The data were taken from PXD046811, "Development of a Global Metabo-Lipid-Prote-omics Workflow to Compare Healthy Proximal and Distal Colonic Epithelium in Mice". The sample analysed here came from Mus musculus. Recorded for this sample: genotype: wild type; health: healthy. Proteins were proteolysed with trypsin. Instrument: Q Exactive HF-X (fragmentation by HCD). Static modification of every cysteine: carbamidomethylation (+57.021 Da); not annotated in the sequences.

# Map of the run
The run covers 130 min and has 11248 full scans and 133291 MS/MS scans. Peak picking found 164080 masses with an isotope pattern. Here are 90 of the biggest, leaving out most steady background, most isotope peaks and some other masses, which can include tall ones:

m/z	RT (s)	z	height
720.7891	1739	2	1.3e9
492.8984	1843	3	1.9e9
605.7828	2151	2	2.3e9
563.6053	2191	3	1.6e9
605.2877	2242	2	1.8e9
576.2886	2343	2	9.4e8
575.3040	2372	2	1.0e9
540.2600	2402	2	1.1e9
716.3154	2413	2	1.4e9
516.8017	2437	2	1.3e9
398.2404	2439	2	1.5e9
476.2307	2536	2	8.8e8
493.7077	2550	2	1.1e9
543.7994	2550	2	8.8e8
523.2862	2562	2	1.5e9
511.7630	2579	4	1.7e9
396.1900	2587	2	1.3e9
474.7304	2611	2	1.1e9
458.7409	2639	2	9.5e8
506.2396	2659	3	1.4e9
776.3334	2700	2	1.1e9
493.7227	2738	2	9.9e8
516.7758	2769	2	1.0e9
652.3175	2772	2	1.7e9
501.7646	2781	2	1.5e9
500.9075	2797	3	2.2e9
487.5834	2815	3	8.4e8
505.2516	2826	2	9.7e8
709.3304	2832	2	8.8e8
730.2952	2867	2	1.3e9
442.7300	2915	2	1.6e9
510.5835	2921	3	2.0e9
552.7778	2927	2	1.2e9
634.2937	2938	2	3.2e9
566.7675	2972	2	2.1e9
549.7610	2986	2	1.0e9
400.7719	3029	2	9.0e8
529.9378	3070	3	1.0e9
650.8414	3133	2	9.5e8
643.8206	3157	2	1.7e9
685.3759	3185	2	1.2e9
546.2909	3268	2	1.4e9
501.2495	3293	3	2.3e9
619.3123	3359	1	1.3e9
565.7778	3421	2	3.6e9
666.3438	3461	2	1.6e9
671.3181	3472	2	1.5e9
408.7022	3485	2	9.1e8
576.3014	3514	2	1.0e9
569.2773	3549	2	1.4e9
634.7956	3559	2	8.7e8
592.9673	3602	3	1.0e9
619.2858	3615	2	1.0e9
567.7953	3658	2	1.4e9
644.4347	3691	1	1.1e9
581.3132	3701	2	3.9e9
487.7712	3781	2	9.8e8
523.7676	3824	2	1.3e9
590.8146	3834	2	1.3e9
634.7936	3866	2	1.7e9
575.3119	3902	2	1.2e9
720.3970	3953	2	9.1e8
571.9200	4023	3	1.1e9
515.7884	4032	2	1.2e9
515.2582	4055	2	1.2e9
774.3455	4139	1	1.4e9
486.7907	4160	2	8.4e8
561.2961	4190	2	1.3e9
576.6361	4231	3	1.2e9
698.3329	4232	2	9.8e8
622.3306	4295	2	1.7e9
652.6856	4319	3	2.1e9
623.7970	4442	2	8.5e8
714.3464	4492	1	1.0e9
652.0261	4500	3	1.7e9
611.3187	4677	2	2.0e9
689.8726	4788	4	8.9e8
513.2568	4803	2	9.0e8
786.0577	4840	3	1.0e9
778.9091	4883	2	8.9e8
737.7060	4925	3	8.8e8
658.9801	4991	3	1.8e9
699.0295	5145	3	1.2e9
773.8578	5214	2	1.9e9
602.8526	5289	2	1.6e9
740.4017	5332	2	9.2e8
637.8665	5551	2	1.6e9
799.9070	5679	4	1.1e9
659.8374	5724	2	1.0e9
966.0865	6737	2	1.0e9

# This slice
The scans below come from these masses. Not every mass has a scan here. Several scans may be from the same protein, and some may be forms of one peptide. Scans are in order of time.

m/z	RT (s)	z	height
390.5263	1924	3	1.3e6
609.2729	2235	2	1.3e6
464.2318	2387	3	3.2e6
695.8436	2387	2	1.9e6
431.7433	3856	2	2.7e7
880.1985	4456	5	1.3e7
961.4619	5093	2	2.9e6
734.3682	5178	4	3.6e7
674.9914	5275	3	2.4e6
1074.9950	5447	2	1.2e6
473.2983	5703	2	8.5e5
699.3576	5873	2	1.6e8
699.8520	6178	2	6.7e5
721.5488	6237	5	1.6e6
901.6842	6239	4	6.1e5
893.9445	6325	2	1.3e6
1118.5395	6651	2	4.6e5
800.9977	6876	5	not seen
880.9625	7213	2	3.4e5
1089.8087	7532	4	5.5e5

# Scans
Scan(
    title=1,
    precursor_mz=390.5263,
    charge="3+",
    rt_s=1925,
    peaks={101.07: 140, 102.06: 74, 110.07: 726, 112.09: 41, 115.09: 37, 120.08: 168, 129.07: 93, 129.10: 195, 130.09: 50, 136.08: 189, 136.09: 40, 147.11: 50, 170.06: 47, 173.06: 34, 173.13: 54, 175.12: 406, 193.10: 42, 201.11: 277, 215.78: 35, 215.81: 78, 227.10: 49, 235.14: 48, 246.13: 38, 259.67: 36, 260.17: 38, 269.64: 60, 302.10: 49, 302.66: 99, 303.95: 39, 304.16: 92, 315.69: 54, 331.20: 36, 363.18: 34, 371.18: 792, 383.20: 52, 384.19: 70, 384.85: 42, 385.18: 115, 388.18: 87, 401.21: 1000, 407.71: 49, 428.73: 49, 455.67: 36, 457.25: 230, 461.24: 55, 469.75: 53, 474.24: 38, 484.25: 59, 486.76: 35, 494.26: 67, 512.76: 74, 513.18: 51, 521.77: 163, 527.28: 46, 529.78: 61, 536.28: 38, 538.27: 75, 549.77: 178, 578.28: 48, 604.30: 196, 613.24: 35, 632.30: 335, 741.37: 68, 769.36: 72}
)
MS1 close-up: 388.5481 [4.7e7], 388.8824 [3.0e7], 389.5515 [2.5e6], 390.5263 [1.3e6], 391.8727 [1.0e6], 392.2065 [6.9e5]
Assignment: ACRPFHPER
Confidence: 0.99
Peaks accounted for: 102.06 -> immonium E, 110.07 -> immonium H, 112.09 -> immonium R-NH3, 120.08 -> immonium F, 175.12 -> y1, 201.11 -> y3 2+, 227.10 -> PE internal, 269.64 -> y4 2+, 304.16 -> y2, 383.20 -> y3-H2O, 384.19 -> y3-NH3, 384.85 -> precursor-NH3 3+, 385.18 -> b6 2+, 388.18 -> b3, 401.21 -> y3, 461.24 -> y7-NH3 2+, 469.75 -> y7 2+, 538.27 -> y4, 549.77 -> y8 2+, 604.30 -> a5, 632.30 -> b5, 769.36 -> b6

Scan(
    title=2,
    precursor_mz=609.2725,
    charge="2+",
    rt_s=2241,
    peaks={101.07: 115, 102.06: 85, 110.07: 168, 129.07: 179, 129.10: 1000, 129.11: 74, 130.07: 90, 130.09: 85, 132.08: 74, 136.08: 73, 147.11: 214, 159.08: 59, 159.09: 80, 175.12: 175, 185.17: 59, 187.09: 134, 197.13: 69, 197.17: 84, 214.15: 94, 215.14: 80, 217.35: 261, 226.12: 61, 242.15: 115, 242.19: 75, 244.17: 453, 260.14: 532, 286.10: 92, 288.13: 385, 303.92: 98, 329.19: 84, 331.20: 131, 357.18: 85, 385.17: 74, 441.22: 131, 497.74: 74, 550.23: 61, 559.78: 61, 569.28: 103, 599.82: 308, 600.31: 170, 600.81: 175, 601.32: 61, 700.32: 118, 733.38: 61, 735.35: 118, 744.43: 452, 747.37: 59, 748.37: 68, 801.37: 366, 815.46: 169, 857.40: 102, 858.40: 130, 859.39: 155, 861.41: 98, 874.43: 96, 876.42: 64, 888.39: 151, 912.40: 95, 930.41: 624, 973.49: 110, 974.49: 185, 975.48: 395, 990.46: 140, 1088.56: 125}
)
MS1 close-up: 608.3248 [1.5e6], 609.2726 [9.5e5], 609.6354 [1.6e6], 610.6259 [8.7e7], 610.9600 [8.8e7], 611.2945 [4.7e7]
Assignment: TWETMQHER
Confidence: 0.99
Peaks accounted for: 101.07 -> immonium Q, 102.06 -> immonium E, 110.07 -> immonium H, 129.11 -> immonium R, 159.09 -> immonium W, 175.12 -> y1, 260.14 -> a2, 288.13 -> b2, 441.22 -> y3, 550.23 -> y8-NH3 2+, 569.28 -> y4, 700.32 -> y5, 801.37 -> y6, 912.40 -> y7-H2O, 930.41 -> y7

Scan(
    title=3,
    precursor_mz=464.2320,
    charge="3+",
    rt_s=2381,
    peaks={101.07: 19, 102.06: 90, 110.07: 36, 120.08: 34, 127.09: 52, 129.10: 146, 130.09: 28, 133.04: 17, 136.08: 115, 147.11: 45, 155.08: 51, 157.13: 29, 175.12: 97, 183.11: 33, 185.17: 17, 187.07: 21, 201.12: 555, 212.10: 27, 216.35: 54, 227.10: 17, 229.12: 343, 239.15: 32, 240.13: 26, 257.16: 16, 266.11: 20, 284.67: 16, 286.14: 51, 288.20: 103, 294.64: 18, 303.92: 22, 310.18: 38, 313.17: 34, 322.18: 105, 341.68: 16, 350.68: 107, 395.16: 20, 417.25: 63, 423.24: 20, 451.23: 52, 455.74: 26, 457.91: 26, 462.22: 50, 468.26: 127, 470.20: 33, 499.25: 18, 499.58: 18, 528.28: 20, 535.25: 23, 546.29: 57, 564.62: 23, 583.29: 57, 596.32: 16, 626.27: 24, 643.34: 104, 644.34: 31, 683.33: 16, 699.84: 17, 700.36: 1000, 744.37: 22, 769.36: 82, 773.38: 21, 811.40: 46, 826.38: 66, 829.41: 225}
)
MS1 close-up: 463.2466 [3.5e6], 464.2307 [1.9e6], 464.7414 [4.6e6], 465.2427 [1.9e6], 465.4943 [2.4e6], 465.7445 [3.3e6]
Assignment: KQPNPGGELCYK
Confidence: 0.99
Peaks accounted for: 101.07 -> immonium Q, 102.06 -> immonium E, 129.10 -> y1-H2O, 130.09 -> y1-NH3, 133.04 -> immonium C(cam), 136.08 -> immonium Y, 147.11 -> y1, 239.15 -> b2-H2O, 240.13 -> b2-NH3, 257.16 -> b2, 310.18 -> y2, 451.23 -> b4-NH3, 462.22 -> y8 2+, 468.26 -> b4, 470.20 -> y3, 583.29 -> y4, 769.36 -> y6, 826.38 -> y7
Probable co-eluting peptide: VEGPEEIR [z=2] - 175.12 -> y1, 229.12 -> b2, 286.14 -> b3, 288.20 -> y2, 417.25 -> y3, 546.29 -> y4, 643.34 -> y5, 700.36 -> y6, 829.41 -> y7

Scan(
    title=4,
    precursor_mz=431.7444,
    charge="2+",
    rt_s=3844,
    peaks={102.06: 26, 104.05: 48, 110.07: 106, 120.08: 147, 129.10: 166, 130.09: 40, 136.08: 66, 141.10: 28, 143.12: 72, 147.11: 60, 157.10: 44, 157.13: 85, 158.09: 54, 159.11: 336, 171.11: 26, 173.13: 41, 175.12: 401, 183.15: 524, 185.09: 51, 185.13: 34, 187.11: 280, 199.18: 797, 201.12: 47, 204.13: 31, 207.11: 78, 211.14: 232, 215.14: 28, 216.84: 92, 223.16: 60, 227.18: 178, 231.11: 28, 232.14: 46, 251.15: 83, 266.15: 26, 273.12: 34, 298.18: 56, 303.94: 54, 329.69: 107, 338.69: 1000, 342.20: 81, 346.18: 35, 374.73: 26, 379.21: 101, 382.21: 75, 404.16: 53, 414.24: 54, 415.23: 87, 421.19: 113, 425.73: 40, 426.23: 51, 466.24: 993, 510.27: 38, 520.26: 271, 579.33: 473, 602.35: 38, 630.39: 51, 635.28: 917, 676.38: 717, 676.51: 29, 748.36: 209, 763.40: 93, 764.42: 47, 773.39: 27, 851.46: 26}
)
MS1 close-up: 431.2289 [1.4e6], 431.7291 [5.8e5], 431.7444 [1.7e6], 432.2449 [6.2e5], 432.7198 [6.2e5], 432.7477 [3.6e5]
Assignment: VSPLSFGR
Confidence: 0.99
Peaks accounted for: 120.08 -> immonium F, 157.10 -> SP-CO internal, 158.09 -> y1-NH3, 159.11 -> a2, 173.13 -> LS-CO internal, 175.12 -> y1, 183.15 -> PL-CO internal, 185.09 -> SP internal, 187.11 -> b2, 201.12 -> LS internal, 211.14 -> PL internal, 232.14 -> y2, 266.15 -> b3-H2O, 298.18 -> SPL internal, 329.69 -> y6-H2O 2+, 338.69 -> y6 2+, 379.21 -> y3, 382.21 -> y7 2+, 466.24 -> y4, 579.33 -> y5, 676.38 -> y6, 763.40 -> y7

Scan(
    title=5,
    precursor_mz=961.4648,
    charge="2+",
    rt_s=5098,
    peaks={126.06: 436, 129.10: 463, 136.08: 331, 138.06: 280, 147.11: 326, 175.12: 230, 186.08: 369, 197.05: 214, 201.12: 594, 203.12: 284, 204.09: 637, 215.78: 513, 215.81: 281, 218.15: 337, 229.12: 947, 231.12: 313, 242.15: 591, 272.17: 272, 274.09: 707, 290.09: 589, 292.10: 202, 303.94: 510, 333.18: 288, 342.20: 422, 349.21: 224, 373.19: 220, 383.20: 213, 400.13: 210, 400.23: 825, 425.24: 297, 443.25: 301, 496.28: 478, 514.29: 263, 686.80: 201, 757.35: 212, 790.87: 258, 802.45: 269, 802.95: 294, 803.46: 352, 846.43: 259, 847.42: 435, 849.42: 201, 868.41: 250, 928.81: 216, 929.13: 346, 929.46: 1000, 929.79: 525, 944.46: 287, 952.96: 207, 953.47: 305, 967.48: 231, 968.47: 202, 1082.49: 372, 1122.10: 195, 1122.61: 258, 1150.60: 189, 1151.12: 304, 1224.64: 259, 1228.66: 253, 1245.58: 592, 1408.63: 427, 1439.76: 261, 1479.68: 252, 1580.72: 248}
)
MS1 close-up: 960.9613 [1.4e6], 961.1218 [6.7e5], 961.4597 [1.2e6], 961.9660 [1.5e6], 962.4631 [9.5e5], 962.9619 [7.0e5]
Assignment: DLLTAYYDVDYEKN(deam)AK
Confidence: 0.90
Peaks accounted for: 129.10 -> y1-H2O, 136.08 -> immonium Y, 147.11 -> y1, 201.12 -> a2, 218.15 -> y2, 229.12 -> b2, 333.18 -> y3, 342.20 -> b3, 425.24 -> b4-H2O, 443.25 -> b4, 496.28 -> b5-H2O, 514.29 -> b5, 790.87 -> y13 2+, 868.41 -> y7, 952.96 -> precursor-NH3 2+, 967.48 -> y8, 1082.49 -> y9, 1245.58 -> y10, 1408.63 -> y11, 1479.68 -> y12, 1580.72 -> y13

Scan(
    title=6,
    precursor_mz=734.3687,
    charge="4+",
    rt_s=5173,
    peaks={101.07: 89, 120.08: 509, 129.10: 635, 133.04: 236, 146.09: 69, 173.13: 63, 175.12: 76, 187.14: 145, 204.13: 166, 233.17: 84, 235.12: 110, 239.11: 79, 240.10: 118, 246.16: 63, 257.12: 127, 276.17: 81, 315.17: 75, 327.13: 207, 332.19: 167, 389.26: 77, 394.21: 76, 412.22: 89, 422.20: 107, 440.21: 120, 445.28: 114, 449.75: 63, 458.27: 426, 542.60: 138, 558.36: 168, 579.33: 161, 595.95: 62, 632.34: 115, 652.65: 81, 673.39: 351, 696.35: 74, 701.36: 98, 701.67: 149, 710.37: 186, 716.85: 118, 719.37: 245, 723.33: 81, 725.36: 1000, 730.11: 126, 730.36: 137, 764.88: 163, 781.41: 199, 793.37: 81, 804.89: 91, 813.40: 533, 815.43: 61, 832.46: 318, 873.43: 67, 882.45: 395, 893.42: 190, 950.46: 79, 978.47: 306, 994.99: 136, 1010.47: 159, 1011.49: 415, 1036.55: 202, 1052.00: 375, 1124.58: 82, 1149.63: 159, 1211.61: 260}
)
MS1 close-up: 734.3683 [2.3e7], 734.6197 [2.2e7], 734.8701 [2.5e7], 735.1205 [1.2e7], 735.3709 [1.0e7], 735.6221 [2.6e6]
Assignment: KFIQDSIFGLCPHMTEDNKDLIQGK
Confidence: 0.99
Peaks accounted for: 101.07 -> immonium Q, 120.08 -> immonium F, 129.10 -> y1-H2O, 133.04 -> immonium C(cam), 204.13 -> y2, 235.12 -> PH internal, 276.17 -> b2, 315.17 -> y3-NH3, 332.19 -> y3, 445.28 -> y4, 449.75 -> y8-NH3 2+, 458.27 -> y8 2+, 542.60 -> y14 3+, 558.36 -> y5, 595.95 -> y15 3+, 632.34 -> b5, 652.65 -> y17 3+, 673.39 -> y6, 696.35 -> y12 2+, 701.36 -> b6-H2O, 701.67 -> y18 3+, 719.37 -> b6, 730.11 -> precursor-NH3 4+, 730.36 -> precursor-NH3 4+ isotope, 764.88 -> y13 2+, 804.89 -> y14-NH3 2+, 813.40 -> y14 2+, 815.43 -> b7-NH3, 832.46 -> b7, 893.42 -> y15 2+, 978.47 -> y17 2+, 1010.47 -> b17 2+, 1036.55 -> b9, 1052.00 -> y18 2+, 1149.63 -> b10
Probable co-eluting peptide: QQSLETAMSFVAR [z=2] - 175.12 -> y1, 246.16 -> y2, 257.12 -> b2, 579.33 -> y5, 710.37 -> y6, 781.41 -> y7, 882.45 -> y8, 1011.49 -> y9, 1124.58 -> y10, 1211.61 -> y11

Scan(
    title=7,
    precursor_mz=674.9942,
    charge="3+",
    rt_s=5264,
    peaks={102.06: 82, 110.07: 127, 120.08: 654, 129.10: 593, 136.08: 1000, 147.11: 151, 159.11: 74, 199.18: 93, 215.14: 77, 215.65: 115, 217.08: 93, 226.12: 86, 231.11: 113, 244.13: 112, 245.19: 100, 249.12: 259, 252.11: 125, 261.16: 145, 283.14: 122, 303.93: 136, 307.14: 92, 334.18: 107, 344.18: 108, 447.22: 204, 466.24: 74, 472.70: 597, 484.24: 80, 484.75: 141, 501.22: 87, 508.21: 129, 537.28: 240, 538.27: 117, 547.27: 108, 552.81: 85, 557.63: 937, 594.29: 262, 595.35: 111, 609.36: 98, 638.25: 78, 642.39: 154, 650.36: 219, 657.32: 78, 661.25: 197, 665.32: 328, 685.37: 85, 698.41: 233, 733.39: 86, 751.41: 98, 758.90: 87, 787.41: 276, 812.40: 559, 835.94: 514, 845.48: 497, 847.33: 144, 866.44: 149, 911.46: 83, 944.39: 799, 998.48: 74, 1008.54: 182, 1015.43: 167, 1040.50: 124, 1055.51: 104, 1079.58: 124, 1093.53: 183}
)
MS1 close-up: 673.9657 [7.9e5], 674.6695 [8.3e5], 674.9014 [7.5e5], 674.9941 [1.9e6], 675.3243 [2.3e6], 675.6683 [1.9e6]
Assignment: KDVLIEFYAPWCGHCK
Confidence: 0.99
Peaks accounted for: 102.06 -> immonium E, 110.07 -> immonium H, 120.08 -> immonium F, 129.10 -> y1-H2O, 136.08 -> immonium Y, 147.11 -> y1, 226.12 -> b2-H2O, 244.13 -> b2, 307.14 -> y2, 472.70 -> y7 2+, 501.22 -> y4, 508.21 -> y8 2+, 638.25 -> PWCGH internal, 661.25 -> y5, 698.41 -> b6, 845.48 -> b7, 847.33 -> y6, 944.39 -> y7, 1008.54 -> b8, 1015.43 -> y8, 1079.58 -> b9
Probable co-eluting peptide: NHTLALTDTGSVFAFGENK [z=3] - 252.11 -> b2, 261.16 -> y2, 447.22 -> y4, 466.24 -> b4, 537.28 -> b5, 594.29 -> y5, 650.36 -> b6, 665.32 -> y6, 751.41 -> b7, 812.40 -> y7, 866.44 -> b8, 1055.51 -> y10

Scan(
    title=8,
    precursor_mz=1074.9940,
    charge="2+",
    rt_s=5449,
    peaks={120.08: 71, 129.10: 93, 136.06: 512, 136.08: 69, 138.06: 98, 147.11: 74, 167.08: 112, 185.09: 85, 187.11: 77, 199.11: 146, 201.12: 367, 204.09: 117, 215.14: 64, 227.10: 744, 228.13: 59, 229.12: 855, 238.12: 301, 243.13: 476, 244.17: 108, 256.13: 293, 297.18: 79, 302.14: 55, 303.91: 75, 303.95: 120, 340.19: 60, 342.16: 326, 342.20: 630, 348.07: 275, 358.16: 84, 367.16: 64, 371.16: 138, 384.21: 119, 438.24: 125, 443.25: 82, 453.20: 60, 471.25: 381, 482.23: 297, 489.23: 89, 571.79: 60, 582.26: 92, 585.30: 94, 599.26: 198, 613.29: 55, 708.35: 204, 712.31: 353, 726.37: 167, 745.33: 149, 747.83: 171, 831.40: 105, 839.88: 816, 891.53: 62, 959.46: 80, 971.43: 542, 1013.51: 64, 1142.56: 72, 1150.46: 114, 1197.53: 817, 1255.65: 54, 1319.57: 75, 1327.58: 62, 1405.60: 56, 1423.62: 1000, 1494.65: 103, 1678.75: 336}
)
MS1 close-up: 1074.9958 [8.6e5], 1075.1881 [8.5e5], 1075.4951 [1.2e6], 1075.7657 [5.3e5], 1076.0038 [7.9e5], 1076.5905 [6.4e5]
Assignment: DILEPSAPEPEPECFGSFK
Confidence: 0.99
Peaks accounted for: 120.08 -> immonium F, 129.10 -> y1-H2O, 147.11 -> y1, 167.08 -> PS-H2O internal, 185.09 -> PS internal, 199.11 -> EP-CO internal, 201.12 -> a2, 215.14 -> LE-CO internal, 227.10 -> EP internal, 229.12 -> b2, 238.12 -> PSA-H2O internal, 243.13 -> LE internal, 256.13 -> PSA internal, 340.19 -> LEP internal, 342.20 -> b3, 438.24 -> y4, 443.25 -> a4, 453.20 -> PEPE internal, 471.25 -> b4, 482.23 -> PSAPE internal, 585.30 -> y5, 599.26 -> y10 2+, 712.31 -> y12 2+, 726.37 -> b7, 745.33 -> y6, 747.83 -> y13 2+, 839.88 -> y15 2+, 971.43 -> y8, 1197.53 -> y10, 1405.60 -> y12-H2O, 1423.62 -> y12, 1494.65 -> y13, 1678.75 -> y15

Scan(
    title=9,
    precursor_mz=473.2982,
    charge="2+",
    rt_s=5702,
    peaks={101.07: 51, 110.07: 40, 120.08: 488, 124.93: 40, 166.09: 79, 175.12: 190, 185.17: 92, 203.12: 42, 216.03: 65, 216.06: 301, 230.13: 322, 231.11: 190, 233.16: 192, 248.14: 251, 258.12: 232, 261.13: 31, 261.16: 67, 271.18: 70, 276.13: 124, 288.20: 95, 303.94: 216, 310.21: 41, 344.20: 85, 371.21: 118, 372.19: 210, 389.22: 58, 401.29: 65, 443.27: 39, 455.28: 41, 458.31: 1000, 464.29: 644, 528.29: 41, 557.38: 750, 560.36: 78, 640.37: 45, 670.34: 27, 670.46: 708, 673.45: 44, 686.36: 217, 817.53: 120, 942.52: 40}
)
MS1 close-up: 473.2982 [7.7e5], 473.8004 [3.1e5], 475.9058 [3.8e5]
Assignment: QFLVGLLR
Confidence: 0.99
Peaks accounted for: 101.07 -> a1, 120.08 -> immonium F, 175.12 -> y1, 233.16 -> FL-CO internal, 248.14 -> a2, 258.12 -> b2-H2O, 261.16 -> FL internal, 271.18 -> y2-NH3, 276.13 -> b2, 288.20 -> y2, 371.21 -> b3-H2O, 372.19 -> b3-NH3, 389.22 -> b3, 401.29 -> y3, 458.31 -> y4, 464.29 -> precursor-H2O 2+, 557.38 -> y5, 670.46 -> y6, 817.53 -> y7

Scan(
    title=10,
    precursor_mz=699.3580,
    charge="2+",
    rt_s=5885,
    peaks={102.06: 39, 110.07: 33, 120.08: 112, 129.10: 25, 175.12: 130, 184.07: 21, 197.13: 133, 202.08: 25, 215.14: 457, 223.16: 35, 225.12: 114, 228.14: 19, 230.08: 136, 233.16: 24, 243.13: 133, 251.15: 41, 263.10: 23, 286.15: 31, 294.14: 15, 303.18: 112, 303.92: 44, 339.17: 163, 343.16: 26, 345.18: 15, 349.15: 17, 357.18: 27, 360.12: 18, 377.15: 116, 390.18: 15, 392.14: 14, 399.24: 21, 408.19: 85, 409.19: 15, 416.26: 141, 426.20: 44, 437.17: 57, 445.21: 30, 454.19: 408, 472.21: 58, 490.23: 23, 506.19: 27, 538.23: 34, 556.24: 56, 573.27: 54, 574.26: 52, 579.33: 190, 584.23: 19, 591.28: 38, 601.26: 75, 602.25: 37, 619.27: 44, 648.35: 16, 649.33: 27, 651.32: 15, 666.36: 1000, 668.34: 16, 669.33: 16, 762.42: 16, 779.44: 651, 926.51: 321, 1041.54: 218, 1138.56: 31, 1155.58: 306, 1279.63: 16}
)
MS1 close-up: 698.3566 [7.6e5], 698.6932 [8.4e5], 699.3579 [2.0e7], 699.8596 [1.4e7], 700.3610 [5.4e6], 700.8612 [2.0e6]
Assignment: ELNDFISYLQR
Confidence: 0.99
Peaks accounted for: 102.06 -> a1, 120.08 -> immonium F, 175.12 -> y1, 202.08 -> ND-CO internal, 215.14 -> a2, 225.12 -> b2-H2O, 228.14 -> LN internal, 230.08 -> ND internal, 243.13 -> b2, 263.10 -> DF internal, 286.15 -> y2-NH3, 303.18 -> y2, 339.17 -> b3-H2O, 343.16 -> LND internal, 357.18 -> b3, 377.15 -> NDF internal, 399.24 -> y3-NH3, 416.26 -> y3, 454.19 -> b4-H2O, 472.21 -> b4, 490.23 -> LNDF internal, 579.33 -> y4, 591.28 -> a5, 601.26 -> b5-H2O, 619.27 -> b5, 648.35 -> y5-H2O, 649.33 -> y5-NH3, 666.36 -> y5, 762.42 -> y6-NH3, 779.44 -> y6, 926.51 -> y7, 1041.54 -> y8, 1138.56 -> y9-NH3, 1155.58 -> y9

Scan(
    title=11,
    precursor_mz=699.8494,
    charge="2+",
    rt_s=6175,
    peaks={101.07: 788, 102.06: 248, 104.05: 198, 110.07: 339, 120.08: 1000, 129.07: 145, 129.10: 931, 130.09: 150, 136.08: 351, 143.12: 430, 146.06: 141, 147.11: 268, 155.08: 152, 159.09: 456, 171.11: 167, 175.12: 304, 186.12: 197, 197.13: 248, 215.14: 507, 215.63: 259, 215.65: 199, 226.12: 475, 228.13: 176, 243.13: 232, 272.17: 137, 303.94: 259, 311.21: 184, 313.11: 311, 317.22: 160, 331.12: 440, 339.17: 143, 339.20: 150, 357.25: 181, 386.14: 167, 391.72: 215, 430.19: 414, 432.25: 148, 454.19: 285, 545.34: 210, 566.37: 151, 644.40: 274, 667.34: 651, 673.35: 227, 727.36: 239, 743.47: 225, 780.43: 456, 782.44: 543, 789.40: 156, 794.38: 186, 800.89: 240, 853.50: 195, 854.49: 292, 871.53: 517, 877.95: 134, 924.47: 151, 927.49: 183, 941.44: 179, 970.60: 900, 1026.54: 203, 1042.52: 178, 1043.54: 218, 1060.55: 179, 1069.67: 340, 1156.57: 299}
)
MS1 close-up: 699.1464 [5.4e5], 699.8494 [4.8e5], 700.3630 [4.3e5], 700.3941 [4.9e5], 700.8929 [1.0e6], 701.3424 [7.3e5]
Relative to scan 10, this peptide measures about 0.98 Da heavier. The peaks in common include scan 10's b2 and y1. Shifted by that mass: scan 10's y5 to 667.34, y6 to 780.43, y7 to 927.49, y8 to 1042.52, y9 to 1156.57.
Assignment: ELNDFISYLQ(deam)R
Confidence: 0.95
Peaks accounted for: 102.06 -> a1, 120.08 -> immonium F, 136.08 -> immonium Y, 175.12 -> y1, 215.14 -> a2, 243.13 -> b2, 339.17 -> b3-H2O, 454.19 -> b4-H2O, 667.34 -> y5, 780.43 -> y6, 927.49 -> y7, 1042.52 -> y8, 1156.57 -> y9

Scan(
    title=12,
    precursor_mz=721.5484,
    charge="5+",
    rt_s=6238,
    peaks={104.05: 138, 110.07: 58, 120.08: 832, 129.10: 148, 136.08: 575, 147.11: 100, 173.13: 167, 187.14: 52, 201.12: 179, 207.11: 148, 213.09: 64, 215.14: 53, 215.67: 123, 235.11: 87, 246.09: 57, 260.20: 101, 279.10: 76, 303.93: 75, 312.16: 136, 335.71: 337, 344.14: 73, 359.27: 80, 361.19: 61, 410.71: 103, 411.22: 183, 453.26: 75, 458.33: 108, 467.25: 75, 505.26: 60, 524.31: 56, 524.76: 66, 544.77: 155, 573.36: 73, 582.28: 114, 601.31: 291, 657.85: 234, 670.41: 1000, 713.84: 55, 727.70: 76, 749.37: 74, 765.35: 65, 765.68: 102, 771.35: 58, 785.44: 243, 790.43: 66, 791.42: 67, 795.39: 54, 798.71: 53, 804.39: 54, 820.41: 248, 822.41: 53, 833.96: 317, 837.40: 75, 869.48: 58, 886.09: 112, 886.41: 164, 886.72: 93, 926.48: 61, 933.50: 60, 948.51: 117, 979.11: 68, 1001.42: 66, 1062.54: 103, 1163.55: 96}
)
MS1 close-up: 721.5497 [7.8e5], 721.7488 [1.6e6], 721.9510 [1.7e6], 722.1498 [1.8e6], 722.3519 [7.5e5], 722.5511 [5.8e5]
Assignment: FSNRPFALDDLDDYEKHFTVMNYDPDVVLK
Confidence: 0.99
Peaks accounted for: 104.05 -> immonium M, 110.07 -> immonium H, 120.08 -> immonium F, 129.10 -> y1-H2O, 136.08 -> immonium Y, 147.11 -> y1, 173.13 -> TV-CO internal, 201.12 -> TV internal, 207.11 -> a2, 213.09 -> DP internal, 235.11 -> b2, 246.09 -> MN internal, 260.20 -> y2, 279.10 -> DY internal, 312.16 -> PDV internal, 335.71 -> y6 2+, 344.14 -> LDD internal, 359.27 -> y3, 410.71 -> b7 2+, 411.22 -> PDVV internal, 458.33 -> y4, 467.25 -> b8 2+, 505.26 -> b4, 524.31 -> PDVVL internal, 524.76 -> b9 2+, 573.36 -> y5, 582.28 -> b10 2+, 670.41 -> y6, 749.37 -> b6, 771.35 -> b19 3+, 785.44 -> y7, 804.39 -> b20 3+, 820.41 -> b7, 933.50 -> b8, 948.51 -> y8, 1062.54 -> y9, 1163.55 -> b10

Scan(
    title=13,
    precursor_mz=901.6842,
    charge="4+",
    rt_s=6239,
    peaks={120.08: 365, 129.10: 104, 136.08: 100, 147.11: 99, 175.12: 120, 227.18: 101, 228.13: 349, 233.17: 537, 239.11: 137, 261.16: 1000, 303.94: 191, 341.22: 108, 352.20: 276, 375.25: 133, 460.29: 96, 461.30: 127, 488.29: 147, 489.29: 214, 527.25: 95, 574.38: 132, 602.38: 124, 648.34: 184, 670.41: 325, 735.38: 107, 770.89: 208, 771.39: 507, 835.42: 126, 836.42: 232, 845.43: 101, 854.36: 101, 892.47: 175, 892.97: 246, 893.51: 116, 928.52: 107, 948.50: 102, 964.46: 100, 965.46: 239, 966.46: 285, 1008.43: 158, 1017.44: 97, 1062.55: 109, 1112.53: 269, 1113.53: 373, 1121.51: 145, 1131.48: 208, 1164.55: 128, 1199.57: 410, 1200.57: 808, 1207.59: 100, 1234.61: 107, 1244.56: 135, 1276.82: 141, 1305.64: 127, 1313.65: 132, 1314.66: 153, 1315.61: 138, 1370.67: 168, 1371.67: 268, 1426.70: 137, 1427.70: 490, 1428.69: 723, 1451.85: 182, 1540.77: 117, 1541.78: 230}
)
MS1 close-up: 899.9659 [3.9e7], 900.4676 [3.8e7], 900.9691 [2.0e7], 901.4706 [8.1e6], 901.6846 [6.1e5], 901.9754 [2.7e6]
Same neutral mass as scan 12, in a different charge state and at about the same time. Shared peaks include that scan's y1, y6, y8 and y9.
Assignment: FSNRPFALDDLDDYEKHFTVMNYDPDVVLK
Confidence: 0.60
Other contenders: another sequence or form (prob. 0.40)
Peaks accounted for: 120.08 -> immonium F, 129.10 -> y1-H2O, 136.08 -> immonium Y, 147.11 -> y1, 670.41 -> y6, 770.89 -> y13 2+, 948.50 -> y8, 1062.55 -> y9, 1164.55 -> y19 2+, 1540.77 -> y13

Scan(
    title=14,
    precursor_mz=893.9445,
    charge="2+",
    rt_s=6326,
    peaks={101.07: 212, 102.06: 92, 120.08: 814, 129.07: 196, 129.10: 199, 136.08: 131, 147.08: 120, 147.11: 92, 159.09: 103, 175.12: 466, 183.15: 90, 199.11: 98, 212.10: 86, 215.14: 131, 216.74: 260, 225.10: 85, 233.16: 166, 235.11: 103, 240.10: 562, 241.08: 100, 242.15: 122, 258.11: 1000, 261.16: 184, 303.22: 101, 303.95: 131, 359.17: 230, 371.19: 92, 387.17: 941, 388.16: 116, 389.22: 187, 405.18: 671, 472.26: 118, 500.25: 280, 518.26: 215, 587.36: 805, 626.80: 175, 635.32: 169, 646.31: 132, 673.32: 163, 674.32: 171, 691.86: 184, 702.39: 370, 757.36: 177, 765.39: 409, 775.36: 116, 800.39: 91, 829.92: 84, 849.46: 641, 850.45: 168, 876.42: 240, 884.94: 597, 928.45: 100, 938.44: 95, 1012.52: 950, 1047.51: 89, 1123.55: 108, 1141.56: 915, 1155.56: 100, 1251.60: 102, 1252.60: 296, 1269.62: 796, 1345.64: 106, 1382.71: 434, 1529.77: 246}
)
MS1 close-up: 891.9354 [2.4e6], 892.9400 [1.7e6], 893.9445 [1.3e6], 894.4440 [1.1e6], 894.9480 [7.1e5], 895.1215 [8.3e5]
Assignment: EQFLQEYFDGNLKR
Confidence: 0.99
Peaks accounted for: 101.07 -> immonium Q, 102.06 -> a1, 120.08 -> immonium F, 136.08 -> immonium Y, 175.12 -> y1, 233.16 -> FL-CO internal, 240.10 -> b2-H2O, 241.08 -> b2-NH3, 242.15 -> LQ internal, 258.11 -> b2, 261.16 -> FL internal, 303.22 -> y2, 371.19 -> LQE internal, 387.17 -> b3-H2O, 389.22 -> QFL internal, 405.18 -> b3, 500.25 -> b4-H2O, 518.26 -> b4, 587.36 -> y5, 626.80 -> y10-NH3 2+, 635.32 -> y10 2+, 646.31 -> b5, 691.86 -> y11 2+, 702.39 -> y6, 765.39 -> y12 2+, 775.36 -> b6, 849.46 -> y7, 884.94 -> precursor-H2O 2+, 938.44 -> b7, 1012.52 -> y8, 1123.55 -> y9-H2O, 1141.56 -> y9, 1251.60 -> y10-H2O, 1252.60 -> y10-NH3, 1269.62 -> y10, 1382.71 -> y11, 1529.77 -> y12

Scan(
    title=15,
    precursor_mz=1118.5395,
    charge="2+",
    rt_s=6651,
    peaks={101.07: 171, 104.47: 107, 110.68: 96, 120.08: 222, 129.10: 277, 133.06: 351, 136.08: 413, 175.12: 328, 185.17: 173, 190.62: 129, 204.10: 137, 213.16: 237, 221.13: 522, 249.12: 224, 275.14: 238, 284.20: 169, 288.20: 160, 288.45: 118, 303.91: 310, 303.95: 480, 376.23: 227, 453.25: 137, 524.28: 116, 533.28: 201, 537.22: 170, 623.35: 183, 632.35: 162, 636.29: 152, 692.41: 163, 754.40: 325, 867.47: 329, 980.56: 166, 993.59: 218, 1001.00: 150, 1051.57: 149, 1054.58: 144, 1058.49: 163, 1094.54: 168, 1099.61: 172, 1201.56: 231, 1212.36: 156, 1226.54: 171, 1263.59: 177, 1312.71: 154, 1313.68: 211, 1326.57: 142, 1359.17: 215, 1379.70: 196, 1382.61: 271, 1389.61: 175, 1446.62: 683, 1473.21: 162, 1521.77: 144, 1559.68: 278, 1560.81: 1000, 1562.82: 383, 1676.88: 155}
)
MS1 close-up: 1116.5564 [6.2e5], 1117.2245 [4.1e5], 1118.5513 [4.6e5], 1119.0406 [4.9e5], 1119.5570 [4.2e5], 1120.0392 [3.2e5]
Assignment: LVYMGLLGYCTGLM(ox)DNMLR
Confidence: 0.95
Peaks accounted for: 136.08 -> immonium Y, 175.12 -> y1, 185.17 -> a2, 213.16 -> b2, 284.20 -> GLL internal, 288.20 -> y2, 376.23 -> b3, 533.28 -> y4, 1226.54 -> y10, 1389.61 -> y11, 1446.62 -> y12, 1559.68 -> y13

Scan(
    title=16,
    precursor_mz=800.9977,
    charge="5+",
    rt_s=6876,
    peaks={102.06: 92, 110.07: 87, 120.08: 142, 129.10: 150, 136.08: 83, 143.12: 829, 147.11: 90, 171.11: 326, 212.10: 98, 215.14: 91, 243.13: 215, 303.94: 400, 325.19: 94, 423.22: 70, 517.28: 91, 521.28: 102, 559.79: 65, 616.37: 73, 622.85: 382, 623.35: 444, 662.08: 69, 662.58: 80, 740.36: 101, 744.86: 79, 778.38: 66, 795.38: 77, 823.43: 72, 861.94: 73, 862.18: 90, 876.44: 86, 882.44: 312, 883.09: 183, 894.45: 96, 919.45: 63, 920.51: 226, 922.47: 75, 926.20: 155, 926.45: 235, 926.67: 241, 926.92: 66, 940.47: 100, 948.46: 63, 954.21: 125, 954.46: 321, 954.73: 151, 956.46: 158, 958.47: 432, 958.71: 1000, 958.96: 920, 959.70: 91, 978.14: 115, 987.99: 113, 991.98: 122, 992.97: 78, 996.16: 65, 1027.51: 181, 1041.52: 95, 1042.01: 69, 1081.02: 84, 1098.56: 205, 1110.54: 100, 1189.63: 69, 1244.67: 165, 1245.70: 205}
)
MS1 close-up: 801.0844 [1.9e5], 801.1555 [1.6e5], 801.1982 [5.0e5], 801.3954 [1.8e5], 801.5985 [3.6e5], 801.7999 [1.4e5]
Assignment: AVEEELREIASEPSELHVSYSPDFSTMTHLLENLK
Confidence: 0.90
Peaks accounted for: 102.06 -> immonium E, 110.07 -> immonium H, 120.08 -> immonium F, 129.10 -> y1-H2O, 136.08 -> immonium Y, 143.12 -> a2, 147.11 -> y1, 171.11 -> b2, 616.37 -> y5, 740.36 -> y19 3+, 823.43 -> y14 2+, 882.44 -> y23 3+, 948.46 -> y16 2+, 954.46 -> y25 3+, 956.46 -> b8, 978.14 -> y26 3+, 991.98 -> y17 2+, 1041.52 -> y18 2+

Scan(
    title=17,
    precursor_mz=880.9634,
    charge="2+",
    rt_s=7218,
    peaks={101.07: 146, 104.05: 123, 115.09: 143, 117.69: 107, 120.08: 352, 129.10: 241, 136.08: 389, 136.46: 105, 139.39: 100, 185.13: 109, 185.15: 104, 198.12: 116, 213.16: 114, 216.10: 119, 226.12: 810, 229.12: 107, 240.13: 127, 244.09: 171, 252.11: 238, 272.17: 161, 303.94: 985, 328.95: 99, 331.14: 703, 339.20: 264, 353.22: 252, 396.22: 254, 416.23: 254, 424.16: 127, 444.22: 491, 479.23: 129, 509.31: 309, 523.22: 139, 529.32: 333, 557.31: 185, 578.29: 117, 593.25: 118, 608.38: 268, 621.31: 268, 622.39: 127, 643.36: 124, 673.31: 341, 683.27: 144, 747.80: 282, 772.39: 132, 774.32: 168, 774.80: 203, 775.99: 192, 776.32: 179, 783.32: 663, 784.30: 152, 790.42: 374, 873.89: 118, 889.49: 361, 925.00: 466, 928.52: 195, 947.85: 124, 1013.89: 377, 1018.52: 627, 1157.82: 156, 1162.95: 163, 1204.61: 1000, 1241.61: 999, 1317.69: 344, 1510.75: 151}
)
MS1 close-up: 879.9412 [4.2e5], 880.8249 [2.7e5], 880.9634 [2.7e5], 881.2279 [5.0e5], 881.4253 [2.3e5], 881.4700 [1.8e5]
Assignment: LGCLIWEVFNGSLPR
Confidence: 0.99
Peaks accounted for: 120.08 -> immonium F, 272.17 -> y2, 331.14 -> b3, 416.23 -> a4, 444.22 -> b4, 529.32 -> y5, 557.31 -> b5, 643.36 -> y6, 790.42 -> y7, 889.49 -> y8, 1018.52 -> y9, 1204.61 -> y10, 1317.69 -> y11

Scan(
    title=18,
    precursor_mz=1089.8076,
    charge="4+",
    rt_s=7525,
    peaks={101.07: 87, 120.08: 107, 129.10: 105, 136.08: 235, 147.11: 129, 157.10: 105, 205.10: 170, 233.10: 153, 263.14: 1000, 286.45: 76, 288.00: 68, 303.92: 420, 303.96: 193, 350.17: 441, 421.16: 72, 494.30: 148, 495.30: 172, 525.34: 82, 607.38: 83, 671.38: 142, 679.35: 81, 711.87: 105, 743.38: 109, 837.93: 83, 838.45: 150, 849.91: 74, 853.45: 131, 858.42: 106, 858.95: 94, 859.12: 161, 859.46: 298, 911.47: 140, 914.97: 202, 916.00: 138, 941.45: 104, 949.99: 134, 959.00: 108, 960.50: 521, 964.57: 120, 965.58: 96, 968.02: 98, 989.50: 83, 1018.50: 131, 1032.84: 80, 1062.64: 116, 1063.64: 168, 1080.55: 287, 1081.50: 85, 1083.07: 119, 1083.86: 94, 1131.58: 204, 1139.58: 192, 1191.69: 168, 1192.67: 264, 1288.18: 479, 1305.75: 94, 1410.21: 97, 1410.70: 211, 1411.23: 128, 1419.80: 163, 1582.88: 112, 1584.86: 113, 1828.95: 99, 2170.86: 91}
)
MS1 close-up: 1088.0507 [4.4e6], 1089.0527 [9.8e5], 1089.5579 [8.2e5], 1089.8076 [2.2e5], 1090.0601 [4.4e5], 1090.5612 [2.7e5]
Assignment: LLQQMEQFIQYLDEPTVNTQIFPHVTHGFLDTNPAIR isolated at M+2
Confidence: 0.90
Peaks accounted for: 101.07 -> immonium Q, 120.08 -> immonium F, 136.08 -> immonium Y, 671.38 -> y6, 711.87 -> y13-H2O 2+, 743.38 -> b6, 837.93 -> y15 2+, 859.12 -> y23 3+, 859.46 -> y23 3+ isotope, 911.47 -> y16 2+, 959.00 -> y17-H2O 2+, 968.02 -> y17 2+, 1018.50 -> b8, 1131.58 -> b9, 1139.58 -> y20 2+, 1288.18 -> y23 2+, 1410.21 -> y25 2+

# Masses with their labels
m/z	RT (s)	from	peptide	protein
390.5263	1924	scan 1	ACRPFHPER	Oxsm
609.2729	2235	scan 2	TWETMQHER	Gsdmd
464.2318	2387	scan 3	KQPNPGGELCYK	Ttll12
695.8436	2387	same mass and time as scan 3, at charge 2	KQPNPGGELCYK	Ttll12
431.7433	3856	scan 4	VSPLSFGR	Cavin2
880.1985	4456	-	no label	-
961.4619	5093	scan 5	DLLTAYYDVDYEKN(deam)AK	Pdia3
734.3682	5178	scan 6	KFIQDSIFGLCPHMTEDNKDLIQGK	Pdia3
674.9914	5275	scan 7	KDVLIEFYAPWCGHCK	Pdia3 (or a close relative)
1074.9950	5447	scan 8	DILEPSAPEPEPECFGSFK	Gsdmd
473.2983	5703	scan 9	QFLVGLLR	Matn4
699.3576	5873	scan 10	ELNDFISYLQR	Pdia3
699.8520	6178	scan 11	ELNDFISYLQ(deam)R	Pdia3
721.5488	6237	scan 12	FSNRPFALDDLDDYEKHFTVMNYDPDVVLK	Ttll12
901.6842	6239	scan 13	FSNRPFALDDLDDYEKHFTVMNYDPDVVLK (uncertain)	Ttll12, if the peptide is right
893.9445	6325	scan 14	EQFLQEYFDGNLKR	Pdia3
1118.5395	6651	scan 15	LVYMGLLGYCTGLM(ox)DNMLR	Ndufc2
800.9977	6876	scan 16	AVEEELREIASEPSELHVSYSPDFSTMTHLLENLK	Matn4
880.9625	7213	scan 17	LGCLIWEVFNGSLPR	Scyl1
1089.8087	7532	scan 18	LLQQMEQFIQYLDEPTVNTQIFPHVTHGFLDTNPAIR isolated at M+2	Scyl1

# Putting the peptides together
- Scans 2 and 8: 2 peptides of Gasdermin-D (Gsdmd, Q9D8T2). These scans cover residues 64-82 and 130-138 of its 487 residues.
- Scans 3 and 12: 2 peptides of Tubulin--tyrosine ligase-like protein 12 (Ttll12, Q3UDE2). These scans cover residues 84-95 and 490-519 of its 639 residues. Scan 13 may belong here too.
- Scans 5, 6, 7, 10, 11 and 14: 5 peptides of Protein disulfide-isomerase A3 (Pdia3, P27773). These scans cover residues 234-274, 350-363, 395-410 and 472-482 of its 505 residues. 1 of the peptides could also come from a close relative.
- Scans 9 and 16: 2 peptides of Matrilin-4 (Matn4, O89029). These scans cover residues 57-64 and 530-564 of its 624 residues.
- Scans 17 and 18: 2 peptides of N-terminal kinase-like protein (Scyl1, Q9EQC5). These scans cover residues 208-222 and 369-405 of its 806 residues.